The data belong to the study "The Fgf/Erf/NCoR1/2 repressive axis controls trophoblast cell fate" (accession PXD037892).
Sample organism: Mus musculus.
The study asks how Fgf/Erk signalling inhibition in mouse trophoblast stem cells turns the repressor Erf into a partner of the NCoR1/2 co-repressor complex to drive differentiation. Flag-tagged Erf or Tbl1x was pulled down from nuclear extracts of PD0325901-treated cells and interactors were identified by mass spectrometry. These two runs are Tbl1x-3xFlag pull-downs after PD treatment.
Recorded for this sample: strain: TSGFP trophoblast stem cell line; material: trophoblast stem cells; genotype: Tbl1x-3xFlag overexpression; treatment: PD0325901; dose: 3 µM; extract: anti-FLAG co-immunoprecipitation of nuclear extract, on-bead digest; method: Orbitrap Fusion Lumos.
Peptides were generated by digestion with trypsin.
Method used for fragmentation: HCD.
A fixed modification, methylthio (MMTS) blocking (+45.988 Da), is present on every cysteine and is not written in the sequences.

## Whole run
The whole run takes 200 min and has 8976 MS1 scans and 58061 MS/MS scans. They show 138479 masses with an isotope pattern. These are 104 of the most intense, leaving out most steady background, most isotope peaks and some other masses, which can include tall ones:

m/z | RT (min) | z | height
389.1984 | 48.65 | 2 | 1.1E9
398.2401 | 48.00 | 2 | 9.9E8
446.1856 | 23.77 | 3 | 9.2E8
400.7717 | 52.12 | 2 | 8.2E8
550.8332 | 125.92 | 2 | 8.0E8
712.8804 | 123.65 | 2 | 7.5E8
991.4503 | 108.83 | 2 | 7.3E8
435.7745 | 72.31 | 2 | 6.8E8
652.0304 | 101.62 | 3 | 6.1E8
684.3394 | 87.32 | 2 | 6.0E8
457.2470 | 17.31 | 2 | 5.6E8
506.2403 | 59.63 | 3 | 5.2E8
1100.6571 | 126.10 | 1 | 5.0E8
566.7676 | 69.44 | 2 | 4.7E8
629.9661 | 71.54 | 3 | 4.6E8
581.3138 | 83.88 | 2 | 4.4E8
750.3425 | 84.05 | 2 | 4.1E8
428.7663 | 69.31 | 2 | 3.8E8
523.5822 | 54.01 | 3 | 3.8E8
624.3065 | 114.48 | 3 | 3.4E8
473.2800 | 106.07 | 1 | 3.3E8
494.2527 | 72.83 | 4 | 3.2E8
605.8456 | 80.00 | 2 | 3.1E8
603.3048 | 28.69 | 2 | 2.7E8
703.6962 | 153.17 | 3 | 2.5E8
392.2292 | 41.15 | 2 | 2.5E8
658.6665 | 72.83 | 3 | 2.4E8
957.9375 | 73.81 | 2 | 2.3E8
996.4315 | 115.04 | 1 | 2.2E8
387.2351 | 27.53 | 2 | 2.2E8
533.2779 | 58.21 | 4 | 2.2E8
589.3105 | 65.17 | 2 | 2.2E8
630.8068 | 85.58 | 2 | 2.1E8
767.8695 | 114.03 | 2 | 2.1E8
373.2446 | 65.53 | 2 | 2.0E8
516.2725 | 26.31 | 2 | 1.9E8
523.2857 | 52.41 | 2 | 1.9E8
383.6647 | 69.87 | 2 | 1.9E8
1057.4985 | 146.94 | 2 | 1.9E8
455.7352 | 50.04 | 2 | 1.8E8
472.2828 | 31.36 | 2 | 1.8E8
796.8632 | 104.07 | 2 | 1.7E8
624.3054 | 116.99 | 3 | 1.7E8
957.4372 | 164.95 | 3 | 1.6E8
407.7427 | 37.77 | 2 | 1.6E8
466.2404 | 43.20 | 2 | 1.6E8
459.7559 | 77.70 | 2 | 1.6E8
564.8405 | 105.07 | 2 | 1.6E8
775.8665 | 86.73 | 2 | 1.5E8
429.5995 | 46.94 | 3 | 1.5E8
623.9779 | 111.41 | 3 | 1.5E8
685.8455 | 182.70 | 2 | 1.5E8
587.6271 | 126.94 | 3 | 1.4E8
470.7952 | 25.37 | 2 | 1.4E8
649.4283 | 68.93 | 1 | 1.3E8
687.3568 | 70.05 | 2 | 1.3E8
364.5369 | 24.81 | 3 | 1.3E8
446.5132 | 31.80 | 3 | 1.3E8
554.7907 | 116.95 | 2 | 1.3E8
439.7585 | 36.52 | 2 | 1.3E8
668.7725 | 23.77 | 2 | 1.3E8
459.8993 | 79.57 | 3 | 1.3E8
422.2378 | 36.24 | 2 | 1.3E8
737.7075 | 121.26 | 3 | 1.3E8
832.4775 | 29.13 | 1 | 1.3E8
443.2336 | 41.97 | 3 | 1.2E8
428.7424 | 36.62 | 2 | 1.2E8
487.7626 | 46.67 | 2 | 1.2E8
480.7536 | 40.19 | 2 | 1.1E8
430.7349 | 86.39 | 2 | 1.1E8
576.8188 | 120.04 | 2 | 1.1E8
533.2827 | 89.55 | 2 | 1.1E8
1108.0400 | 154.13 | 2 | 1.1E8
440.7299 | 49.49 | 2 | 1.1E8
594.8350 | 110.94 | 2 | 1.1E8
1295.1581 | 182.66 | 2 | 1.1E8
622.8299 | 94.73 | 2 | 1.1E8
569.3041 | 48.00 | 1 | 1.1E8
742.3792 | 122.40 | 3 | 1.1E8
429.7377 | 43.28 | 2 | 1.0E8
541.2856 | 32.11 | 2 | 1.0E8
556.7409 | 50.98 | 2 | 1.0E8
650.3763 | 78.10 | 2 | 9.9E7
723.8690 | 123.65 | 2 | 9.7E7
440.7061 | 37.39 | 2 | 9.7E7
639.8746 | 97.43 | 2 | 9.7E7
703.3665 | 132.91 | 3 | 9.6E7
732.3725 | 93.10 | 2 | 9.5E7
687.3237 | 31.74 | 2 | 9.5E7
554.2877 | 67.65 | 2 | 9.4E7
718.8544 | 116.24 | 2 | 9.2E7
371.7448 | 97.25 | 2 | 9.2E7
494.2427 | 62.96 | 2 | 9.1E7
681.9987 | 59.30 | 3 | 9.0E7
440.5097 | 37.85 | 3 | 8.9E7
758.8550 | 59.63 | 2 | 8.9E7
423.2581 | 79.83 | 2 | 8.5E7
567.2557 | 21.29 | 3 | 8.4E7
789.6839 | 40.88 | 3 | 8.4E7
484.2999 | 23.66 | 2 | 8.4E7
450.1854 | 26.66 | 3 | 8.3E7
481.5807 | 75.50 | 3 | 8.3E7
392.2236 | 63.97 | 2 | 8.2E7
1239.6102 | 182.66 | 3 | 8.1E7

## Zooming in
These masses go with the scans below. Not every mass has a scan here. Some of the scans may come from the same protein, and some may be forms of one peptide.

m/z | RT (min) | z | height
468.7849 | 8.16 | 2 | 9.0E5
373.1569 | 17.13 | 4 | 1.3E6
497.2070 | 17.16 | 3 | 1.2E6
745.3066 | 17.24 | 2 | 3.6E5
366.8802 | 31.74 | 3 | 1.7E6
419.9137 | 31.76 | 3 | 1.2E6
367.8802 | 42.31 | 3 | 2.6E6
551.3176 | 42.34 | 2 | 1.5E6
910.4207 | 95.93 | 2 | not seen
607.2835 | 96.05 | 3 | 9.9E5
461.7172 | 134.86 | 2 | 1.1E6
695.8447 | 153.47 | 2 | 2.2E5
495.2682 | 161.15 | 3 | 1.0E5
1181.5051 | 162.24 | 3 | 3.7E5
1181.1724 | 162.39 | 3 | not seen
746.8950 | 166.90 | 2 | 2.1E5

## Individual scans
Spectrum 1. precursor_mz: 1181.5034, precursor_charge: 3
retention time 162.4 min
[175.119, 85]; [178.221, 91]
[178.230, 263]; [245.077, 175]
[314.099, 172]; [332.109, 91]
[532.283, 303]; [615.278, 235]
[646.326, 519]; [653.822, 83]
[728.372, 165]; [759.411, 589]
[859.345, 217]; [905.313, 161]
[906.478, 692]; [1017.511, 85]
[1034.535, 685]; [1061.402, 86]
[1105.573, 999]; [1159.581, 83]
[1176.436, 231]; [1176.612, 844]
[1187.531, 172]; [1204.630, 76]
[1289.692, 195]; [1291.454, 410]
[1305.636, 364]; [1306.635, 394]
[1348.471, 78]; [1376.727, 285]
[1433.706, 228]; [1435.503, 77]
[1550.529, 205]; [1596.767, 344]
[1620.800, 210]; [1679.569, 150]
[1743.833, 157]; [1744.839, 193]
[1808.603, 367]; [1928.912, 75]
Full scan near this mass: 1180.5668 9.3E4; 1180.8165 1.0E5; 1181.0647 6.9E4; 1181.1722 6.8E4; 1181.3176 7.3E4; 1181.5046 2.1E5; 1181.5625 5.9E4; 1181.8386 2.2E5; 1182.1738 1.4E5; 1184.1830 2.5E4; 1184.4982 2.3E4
Proposed sequence: VREDDEDSDDDGSDEEIDESLAAQFLNSGNVR isolated at M+1 - 99%
Assignments:
175.119 → y1
245.077 → ED internal
314.099 → EDS-18 internal
332.109 → EDS internal
532.283 → y5
615.278 → b5
646.326 → y6
759.411 → y7
859.345 → b7
906.478 → y8
1017.511 → y9-17
1034.535 → y9
1061.402 → b9
1105.573 → y10
1159.581 → y11-17
1176.436 → b10
1176.612 → y11
1289.692 → y12
1291.454 → b11
1348.471 → b12
1376.727 → y13
1435.503 → b13
1550.529 → b14
1620.800 → y15
1679.569 → b15
1808.603 → b16

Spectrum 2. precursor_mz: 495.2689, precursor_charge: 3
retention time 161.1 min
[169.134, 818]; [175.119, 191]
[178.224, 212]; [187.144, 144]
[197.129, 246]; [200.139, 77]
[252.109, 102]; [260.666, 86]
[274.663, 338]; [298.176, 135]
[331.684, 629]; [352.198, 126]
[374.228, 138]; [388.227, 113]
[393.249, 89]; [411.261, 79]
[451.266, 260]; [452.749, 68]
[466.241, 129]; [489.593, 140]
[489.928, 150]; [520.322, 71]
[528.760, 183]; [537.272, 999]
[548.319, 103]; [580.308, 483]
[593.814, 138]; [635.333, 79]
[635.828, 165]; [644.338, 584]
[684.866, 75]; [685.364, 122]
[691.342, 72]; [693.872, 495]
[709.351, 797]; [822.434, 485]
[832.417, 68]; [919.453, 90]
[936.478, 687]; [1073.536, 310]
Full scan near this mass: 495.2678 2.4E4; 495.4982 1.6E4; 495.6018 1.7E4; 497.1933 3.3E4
Proposed sequence: PVTIHNLEEYLR - 99%
Assignments:
169.134 → a2
175.119 → y1
197.129 → b2
252.109 → HN internal
274.663 → b5^2
298.176 → b3
331.684 → b6^2
352.198 → TIH internal
388.227 → b7^2
393.249 → b4-18
411.261 → b4
451.266 → y3
452.749 → b8^2
466.241 → TIHN internal
489.593 → precursor-17^3
489.928 → precursor-17^3 13C
520.322 → a5
528.760 → y8-17^2
537.272 → y8^2
548.319 → b5
580.308 → y4
593.814 → y9^2
635.333 → y10-18^2
635.828 → y10-17^2
644.338 → y10^2
684.866 → y11-18^2
685.364 → y11-17^2
691.342 → y5-18
693.872 → y11^2
709.351 → y5
822.434 → y6
919.453 → y7-17
936.478 → y7
1073.536 → y8

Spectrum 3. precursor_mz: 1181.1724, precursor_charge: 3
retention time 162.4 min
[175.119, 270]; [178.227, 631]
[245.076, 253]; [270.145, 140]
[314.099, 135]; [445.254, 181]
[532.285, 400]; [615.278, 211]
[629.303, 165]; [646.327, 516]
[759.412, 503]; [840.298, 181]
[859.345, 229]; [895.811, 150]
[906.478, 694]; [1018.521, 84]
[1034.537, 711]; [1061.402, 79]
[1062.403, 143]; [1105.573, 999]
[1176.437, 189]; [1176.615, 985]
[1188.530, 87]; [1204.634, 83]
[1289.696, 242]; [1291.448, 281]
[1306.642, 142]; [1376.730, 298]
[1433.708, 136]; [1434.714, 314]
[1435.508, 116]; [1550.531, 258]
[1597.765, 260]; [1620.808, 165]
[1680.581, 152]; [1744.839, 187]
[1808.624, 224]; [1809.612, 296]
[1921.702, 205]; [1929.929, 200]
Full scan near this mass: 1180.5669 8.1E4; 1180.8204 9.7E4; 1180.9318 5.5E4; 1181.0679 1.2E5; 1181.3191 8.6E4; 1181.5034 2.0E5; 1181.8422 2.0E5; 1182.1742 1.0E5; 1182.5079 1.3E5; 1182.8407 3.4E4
Proposed sequence: VREDDEDSDDDGSDEEIDESLAAQFLNSGNVR - 99%
Assignments:
175.119 → y1
245.076 → ED internal
445.254 → y4
532.285 → y5
615.278 → b5
629.303 → y6-17
646.327 → y6
759.412 → y7
840.298 → b15^2
859.345 → b7
895.811 → b16-18^2
906.478 → y8
1034.537 → y9
1061.402 → b9
1105.573 → y10
1176.437 → b10
1176.615 → y11
1289.696 → y12
1291.448 → b11
1376.730 → y13
1435.508 → b13
1550.531 → b14
1620.808 → y15
1808.624 → b16
1921.702 → b17

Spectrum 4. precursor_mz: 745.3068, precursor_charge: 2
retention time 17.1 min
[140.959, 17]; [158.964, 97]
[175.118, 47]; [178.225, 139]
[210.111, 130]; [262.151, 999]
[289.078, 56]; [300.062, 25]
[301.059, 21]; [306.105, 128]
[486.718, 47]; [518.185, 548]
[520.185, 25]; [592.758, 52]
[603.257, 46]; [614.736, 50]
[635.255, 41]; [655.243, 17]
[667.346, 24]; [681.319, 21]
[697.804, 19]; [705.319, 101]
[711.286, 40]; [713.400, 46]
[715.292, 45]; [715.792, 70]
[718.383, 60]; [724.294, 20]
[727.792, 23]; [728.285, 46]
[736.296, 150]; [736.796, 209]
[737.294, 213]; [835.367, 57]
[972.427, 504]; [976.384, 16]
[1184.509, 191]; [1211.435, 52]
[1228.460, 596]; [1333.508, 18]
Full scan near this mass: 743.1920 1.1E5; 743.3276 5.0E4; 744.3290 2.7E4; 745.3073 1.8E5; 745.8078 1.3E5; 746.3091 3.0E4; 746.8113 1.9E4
Proposed sequence: CRPDHGYTHDSR - 99%
Assignments:
175.118 → y1
262.151 → y2
289.078 → b2-17
306.105 → b2
486.718 → y8^2
518.185 → b4
592.758 → y10^2
614.736 → b10^2
655.243 → b5
736.296 → precursor-18^2
736.796 → precursor-17^2
737.294 → precursor-17^2 13C
835.367 → y7
972.427 → y8
976.384 → b8
1184.509 → y10
1211.435 → b10-17
1228.460 → b10

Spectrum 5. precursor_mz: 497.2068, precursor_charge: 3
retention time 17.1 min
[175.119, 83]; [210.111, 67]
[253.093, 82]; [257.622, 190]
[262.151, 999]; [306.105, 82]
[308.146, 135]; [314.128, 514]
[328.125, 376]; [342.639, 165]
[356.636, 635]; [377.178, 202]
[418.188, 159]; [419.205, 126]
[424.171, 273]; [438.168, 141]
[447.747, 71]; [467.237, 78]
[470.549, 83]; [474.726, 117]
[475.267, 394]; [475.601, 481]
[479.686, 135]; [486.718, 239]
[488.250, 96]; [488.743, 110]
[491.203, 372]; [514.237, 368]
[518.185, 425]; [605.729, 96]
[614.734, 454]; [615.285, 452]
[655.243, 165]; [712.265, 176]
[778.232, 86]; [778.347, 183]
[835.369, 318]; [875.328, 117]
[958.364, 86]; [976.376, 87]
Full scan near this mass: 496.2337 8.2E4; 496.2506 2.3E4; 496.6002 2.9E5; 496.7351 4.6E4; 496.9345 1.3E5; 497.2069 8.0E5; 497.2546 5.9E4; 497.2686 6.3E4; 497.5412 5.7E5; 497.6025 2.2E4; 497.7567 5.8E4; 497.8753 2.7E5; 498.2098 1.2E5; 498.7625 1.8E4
The same neutral mass as scan 4, at another charge and at about the same time. Shared peaks include that scan's b4, b5, b8, b10^2, y1, y2, y7 and y8^2.
Proposed sequence: CRPDHGYTHDSR - 99%
Assignments:
175.119 → y1
253.093 → DH internal
257.622 → y4^2
262.151 → y2
306.105 → b2
308.146 → y5^2
328.125 → b5^2
356.636 → b6^2
377.178 → y3
418.188 → y7^2
438.168 → b7^2
479.686 → b8-18^2
486.718 → y8^2
491.203 → precursor-18^3
514.237 → y4
518.185 → b4
605.729 → b10-18^2
614.734 → b10^2
615.285 → y5
655.243 → b5
712.265 → b6
778.347 → y6
835.369 → y7
875.328 → b7
958.364 → b8-18
976.376 → b8

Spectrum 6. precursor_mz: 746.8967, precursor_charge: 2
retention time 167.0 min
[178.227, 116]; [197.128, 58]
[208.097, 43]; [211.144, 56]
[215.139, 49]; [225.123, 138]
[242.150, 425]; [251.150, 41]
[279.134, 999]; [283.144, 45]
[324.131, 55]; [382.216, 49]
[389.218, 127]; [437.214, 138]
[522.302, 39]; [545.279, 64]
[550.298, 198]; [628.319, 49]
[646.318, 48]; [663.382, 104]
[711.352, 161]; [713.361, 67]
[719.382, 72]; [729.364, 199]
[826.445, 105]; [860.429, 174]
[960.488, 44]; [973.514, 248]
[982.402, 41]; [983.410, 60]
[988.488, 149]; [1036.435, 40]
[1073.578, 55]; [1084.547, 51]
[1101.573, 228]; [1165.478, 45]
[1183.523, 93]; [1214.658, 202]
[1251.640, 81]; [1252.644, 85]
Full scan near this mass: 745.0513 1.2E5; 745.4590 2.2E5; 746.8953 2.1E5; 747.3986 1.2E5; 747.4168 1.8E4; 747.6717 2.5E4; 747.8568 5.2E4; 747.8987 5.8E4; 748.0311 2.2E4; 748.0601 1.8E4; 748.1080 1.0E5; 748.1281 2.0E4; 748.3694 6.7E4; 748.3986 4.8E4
Proposed sequence: LQFYIGEHLLPY - 75%; alternatively something unlisted - 25%
Assignments:
211.144 → LP internal
225.123 → b2-17
242.150 → b2
251.150 → HL internal
279.134 → y2
324.131 → GEH internal
389.218 → b3
437.214 → IGEH internal
960.488 → a8
988.488 → b8
1073.578 → a9
1084.547 → b9-17
1101.573 → b9
1214.658 → b10
1251.640 → y10
1252.644 → y10 13C

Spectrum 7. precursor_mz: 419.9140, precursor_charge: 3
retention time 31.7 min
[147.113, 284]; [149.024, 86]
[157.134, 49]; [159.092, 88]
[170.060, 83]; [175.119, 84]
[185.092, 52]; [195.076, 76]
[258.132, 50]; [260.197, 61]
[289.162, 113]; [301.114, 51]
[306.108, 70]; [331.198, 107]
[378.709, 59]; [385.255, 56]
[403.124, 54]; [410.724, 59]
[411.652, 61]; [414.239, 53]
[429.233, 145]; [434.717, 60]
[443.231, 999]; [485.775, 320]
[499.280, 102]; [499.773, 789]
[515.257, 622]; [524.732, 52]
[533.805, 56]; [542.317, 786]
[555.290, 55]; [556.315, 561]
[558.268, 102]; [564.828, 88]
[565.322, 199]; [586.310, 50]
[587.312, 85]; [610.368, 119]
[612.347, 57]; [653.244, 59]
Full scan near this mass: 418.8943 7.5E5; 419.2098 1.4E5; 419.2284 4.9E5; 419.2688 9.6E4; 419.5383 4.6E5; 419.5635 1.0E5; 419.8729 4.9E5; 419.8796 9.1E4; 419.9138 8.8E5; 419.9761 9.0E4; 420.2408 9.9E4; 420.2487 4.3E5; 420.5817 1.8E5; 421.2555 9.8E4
Proposed sequence: RTVNREELLK - 90%
Assignments:
147.113 → y1
260.197 → y2
378.709 → b6^2
414.239 → precursor-17^3
434.717 → b7-17^2
443.231 → b7^2
499.773 → b8^2
542.317 → y9-18^2
556.315 → b9^2

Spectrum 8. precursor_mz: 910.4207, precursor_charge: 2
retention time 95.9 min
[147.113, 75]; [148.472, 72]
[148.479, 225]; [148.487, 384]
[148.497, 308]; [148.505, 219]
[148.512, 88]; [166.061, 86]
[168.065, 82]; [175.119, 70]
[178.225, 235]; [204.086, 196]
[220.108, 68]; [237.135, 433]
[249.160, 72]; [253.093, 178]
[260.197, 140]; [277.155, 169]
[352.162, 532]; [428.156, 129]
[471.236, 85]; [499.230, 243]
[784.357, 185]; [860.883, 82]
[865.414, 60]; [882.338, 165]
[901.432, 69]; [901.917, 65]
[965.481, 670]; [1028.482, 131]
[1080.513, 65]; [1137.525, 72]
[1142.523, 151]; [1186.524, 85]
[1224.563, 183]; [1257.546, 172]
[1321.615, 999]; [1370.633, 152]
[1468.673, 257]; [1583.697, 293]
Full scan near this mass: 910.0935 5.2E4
Proposed sequence: VHDFPSGN[+0.9840]GAGGSFSLNR - 99%
Assignments:
175.119 → y1
237.135 → b2
253.093 → HD internal
352.162 → b3
471.236 → a4
499.230 → b4
860.883 → y17^2
901.917 → precursor-17^2
965.481 → y10
1080.513 → y11
1137.525 → y12
1224.563 → y13
1321.615 → y14
1468.673 → y15
1583.697 → y16

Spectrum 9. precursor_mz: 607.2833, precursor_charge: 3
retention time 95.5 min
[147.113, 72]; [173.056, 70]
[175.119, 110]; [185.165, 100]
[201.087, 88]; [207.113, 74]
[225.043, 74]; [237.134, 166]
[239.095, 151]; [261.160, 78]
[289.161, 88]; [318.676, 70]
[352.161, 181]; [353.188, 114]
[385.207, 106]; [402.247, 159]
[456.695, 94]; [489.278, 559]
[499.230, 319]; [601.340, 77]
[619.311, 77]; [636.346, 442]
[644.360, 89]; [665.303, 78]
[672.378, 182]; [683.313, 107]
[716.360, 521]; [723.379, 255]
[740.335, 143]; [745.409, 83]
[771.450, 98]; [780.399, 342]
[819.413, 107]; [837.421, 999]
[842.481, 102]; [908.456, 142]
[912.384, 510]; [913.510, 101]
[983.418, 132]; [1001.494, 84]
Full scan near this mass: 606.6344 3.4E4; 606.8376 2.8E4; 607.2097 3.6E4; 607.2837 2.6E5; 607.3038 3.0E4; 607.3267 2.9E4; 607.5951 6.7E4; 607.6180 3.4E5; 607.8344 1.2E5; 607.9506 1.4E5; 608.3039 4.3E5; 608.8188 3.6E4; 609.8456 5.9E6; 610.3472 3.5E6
The same neutral mass as scan 8, at another charge and at about the same time. Recurring here: scan 8's b2, b3, b4 and y1.
Proposed sequence: VHDFPSGN[+0.9840]GAGGSFSLNR - 90%
Assignments:
173.056 → GN[+0.9840] internal
175.119 → y1
237.134 → b2
289.161 → y2
318.676 → y5^2
352.161 → b3
353.188 → y6-18^2
402.247 → y3
456.695 → b9^2
489.278 → y4
499.230 → b4
636.346 → y5
665.303 → b6-18
683.313 → b6
723.379 → y6
740.335 → b7
780.399 → y7
819.413 → y8-18
837.421 → y8
908.456 → y9
912.384 → b9
983.418 → b10

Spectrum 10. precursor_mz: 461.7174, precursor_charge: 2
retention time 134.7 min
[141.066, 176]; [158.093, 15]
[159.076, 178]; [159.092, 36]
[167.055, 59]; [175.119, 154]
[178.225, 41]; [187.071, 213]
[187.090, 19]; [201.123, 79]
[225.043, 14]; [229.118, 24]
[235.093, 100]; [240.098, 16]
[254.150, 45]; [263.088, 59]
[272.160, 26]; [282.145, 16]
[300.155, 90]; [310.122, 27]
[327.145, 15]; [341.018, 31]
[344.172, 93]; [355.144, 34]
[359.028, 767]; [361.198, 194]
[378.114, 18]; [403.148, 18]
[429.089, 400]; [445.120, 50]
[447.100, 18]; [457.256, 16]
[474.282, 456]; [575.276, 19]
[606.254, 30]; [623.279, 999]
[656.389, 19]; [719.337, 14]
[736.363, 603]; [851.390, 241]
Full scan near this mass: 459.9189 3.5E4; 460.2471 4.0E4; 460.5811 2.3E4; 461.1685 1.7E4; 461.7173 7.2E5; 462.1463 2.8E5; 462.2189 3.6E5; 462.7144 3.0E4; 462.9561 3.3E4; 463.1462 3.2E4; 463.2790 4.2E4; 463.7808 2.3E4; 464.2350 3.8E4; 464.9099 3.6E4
Proposed sequence: ADLCLWR - 99%
Assignments:
158.093 → y1-17
159.076 → a2
159.092 → Imm-W
175.119 → y1
187.071 → b2
201.123 → DL-28 internal
229.118 → DL internal
235.093 → LC-28 internal
263.088 → LC internal
272.160 → a3
282.145 → b3-18
300.155 → b3
344.172 → y2-17
361.198 → y2
378.114 → DLC internal
457.256 → y3-17
474.282 → y3
606.254 → y4-17
623.279 → y4
719.337 → y5-17
736.363 → y5
851.390 → y6

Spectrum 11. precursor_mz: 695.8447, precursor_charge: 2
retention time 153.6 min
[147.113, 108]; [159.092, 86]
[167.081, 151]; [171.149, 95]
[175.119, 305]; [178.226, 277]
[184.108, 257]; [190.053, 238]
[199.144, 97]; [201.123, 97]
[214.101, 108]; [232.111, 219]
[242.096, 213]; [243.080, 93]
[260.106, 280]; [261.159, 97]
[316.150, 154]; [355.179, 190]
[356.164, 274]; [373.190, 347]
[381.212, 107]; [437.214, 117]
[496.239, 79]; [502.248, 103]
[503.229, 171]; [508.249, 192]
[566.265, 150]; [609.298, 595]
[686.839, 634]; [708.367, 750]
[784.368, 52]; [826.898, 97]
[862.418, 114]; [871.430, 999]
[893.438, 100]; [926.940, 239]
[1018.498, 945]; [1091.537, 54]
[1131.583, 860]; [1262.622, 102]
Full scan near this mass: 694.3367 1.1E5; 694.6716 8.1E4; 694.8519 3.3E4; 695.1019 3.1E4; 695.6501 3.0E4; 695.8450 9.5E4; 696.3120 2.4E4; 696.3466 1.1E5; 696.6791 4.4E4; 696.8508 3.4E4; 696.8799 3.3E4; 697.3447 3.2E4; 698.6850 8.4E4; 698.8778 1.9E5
Proposed sequence: QMLFYVTAFDR - 99%
Assignments:
175.119 → y1
201.123 → VT internal
232.111 → a2
242.096 → b2-18
243.080 → b2-17
260.106 → b2
261.159 → LF internal
355.179 → b3-18
356.164 → b3-17
373.190 → b3
437.214 → y3
502.248 → b4-18
503.229 → b4-17
508.249 → y4
609.298 → y5
686.839 → precursor-18^2
708.367 → y6
871.430 → y7
1018.498 → y8
1131.583 → y9
1262.622 → y10

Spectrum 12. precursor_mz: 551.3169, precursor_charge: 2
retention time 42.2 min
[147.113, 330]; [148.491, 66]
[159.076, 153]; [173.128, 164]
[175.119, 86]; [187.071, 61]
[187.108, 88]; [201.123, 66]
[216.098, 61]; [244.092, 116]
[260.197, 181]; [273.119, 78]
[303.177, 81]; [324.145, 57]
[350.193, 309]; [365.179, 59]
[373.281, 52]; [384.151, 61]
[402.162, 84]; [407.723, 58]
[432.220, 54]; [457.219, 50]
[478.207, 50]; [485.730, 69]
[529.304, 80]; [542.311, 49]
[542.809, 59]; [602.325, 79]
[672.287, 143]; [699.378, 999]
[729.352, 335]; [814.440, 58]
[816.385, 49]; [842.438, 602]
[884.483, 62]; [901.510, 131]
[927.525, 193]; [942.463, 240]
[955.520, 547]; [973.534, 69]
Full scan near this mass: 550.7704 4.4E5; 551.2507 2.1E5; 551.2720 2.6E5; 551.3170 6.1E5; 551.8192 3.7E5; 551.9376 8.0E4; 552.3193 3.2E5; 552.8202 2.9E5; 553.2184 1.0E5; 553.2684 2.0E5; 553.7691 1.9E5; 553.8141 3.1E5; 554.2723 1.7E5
Against scan 7, the neutral mass is about 156.10 Da lighter. Recurring here: that scan's y1 and y2. Shifted by that mass, divided by the ion's charge: that scan's b7^2 to 365.179 (b6^2 here).
Proposed sequence: TVNREELLK - 98%
Assignments:
147.113 → y1
173.128 → a2
201.123 → b2
260.197 → y2
365.179 → b6^2
373.281 → y3
542.311 → precursor-18^2
542.809 → precursor-17^2
729.352 → b6
814.440 → a7
842.438 → b7
884.483 → y7-17
901.510 → y7
927.525 → a8
955.520 → b8
Probably mixed in: SAGGEPGLEAGR, 2+, precursor 550.77. Ions: b2 159.076, y1 175.119, b3 216.098, b4 273.119, y3 303.177, b5 402.162, y4 432.220, y6 602.325, y7 699.378, y10 942.463

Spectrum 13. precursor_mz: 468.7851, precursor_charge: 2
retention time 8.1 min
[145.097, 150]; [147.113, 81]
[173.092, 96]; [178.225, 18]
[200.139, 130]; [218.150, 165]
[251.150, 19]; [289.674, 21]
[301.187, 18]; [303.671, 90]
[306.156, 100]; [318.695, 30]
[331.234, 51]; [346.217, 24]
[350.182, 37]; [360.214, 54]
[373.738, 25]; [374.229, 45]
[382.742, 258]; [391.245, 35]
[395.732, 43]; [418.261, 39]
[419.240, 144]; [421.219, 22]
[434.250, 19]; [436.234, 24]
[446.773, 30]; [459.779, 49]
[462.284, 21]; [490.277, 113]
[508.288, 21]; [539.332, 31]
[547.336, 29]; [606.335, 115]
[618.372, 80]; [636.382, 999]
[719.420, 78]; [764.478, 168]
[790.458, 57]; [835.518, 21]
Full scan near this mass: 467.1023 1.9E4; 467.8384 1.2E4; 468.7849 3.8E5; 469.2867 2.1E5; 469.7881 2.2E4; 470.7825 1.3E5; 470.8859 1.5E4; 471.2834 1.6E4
Proposed sequence: TAKPAHIAK - 99%
Assignments:
145.097 → a2
147.113 → y1
173.092 → b2
200.139 → y2-18
218.150 → y2
251.150 → HI internal
301.187 → b3
303.671 → b6^2
306.156 → PAH internal
318.695 → y6^2
331.234 → y3
360.214 → b7^2
374.229 → y7-17^2
382.742 → y7^2
395.732 → b8^2
418.261 → y8^2
419.240 → PAHI internal
434.250 → KPAH internal
459.779 → precursor-18^2
490.277 → PAHIA internal
539.332 → y5
606.335 → b6
636.382 → y6
719.420 → b7
764.478 → y7
790.458 → b8
835.518 → y8

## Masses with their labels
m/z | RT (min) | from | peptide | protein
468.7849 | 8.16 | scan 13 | TAKPAHIAK | Trip12
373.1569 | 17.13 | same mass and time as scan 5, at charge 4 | CRPDHGYTHDSR | Trip12
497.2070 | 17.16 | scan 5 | CRPDHGYTHDSR | Trip12
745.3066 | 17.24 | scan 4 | CRPDHGYTHDSR | Trip12
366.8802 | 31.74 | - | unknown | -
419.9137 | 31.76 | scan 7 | RTVNREELLK | Trip12
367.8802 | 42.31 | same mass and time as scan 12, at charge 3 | TVNREELLK | Trip12
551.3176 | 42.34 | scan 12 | TVNREELLK | Trip12
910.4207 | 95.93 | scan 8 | VHDFPSGN[+0.9840]GAGGSFSLNR | Trip12
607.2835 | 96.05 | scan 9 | VHDFPSGN[+0.9840]GAGGSFSLNR | Trip12
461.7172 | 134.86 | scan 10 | ADLCLWR | Trip12
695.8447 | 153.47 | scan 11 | QMLFYVTAFDR | Trip12
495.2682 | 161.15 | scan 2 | PVTIHNLEEYLR | Trip12
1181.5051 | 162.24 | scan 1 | VREDDEDSDDDGSDEEIDESLAAQFLNSGNVR isolated at M+1 | Trip12
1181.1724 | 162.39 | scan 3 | VREDDEDSDDDGSDEEIDESLAAQFLNSGNVR | Trip12
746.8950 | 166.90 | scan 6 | LQFYIGEHLLPY (uncertain) | Trip12, if the peptide is right

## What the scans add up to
- Scans 1, 2, 3, 4, 5, 7, 8, 9, 10, 11, 12 and 13: 9 peptides of E3 ubiquitin-protein ligase TRIP12 (Trip12, G5E870). These scans cover residues 1269-1286, 1343-1374, 1581-1591, 1624-1633, 1678-1684, 1717-1725, 1845-1856 and 1916-1927 of its 2025 residues. Scan 6 may belong here too.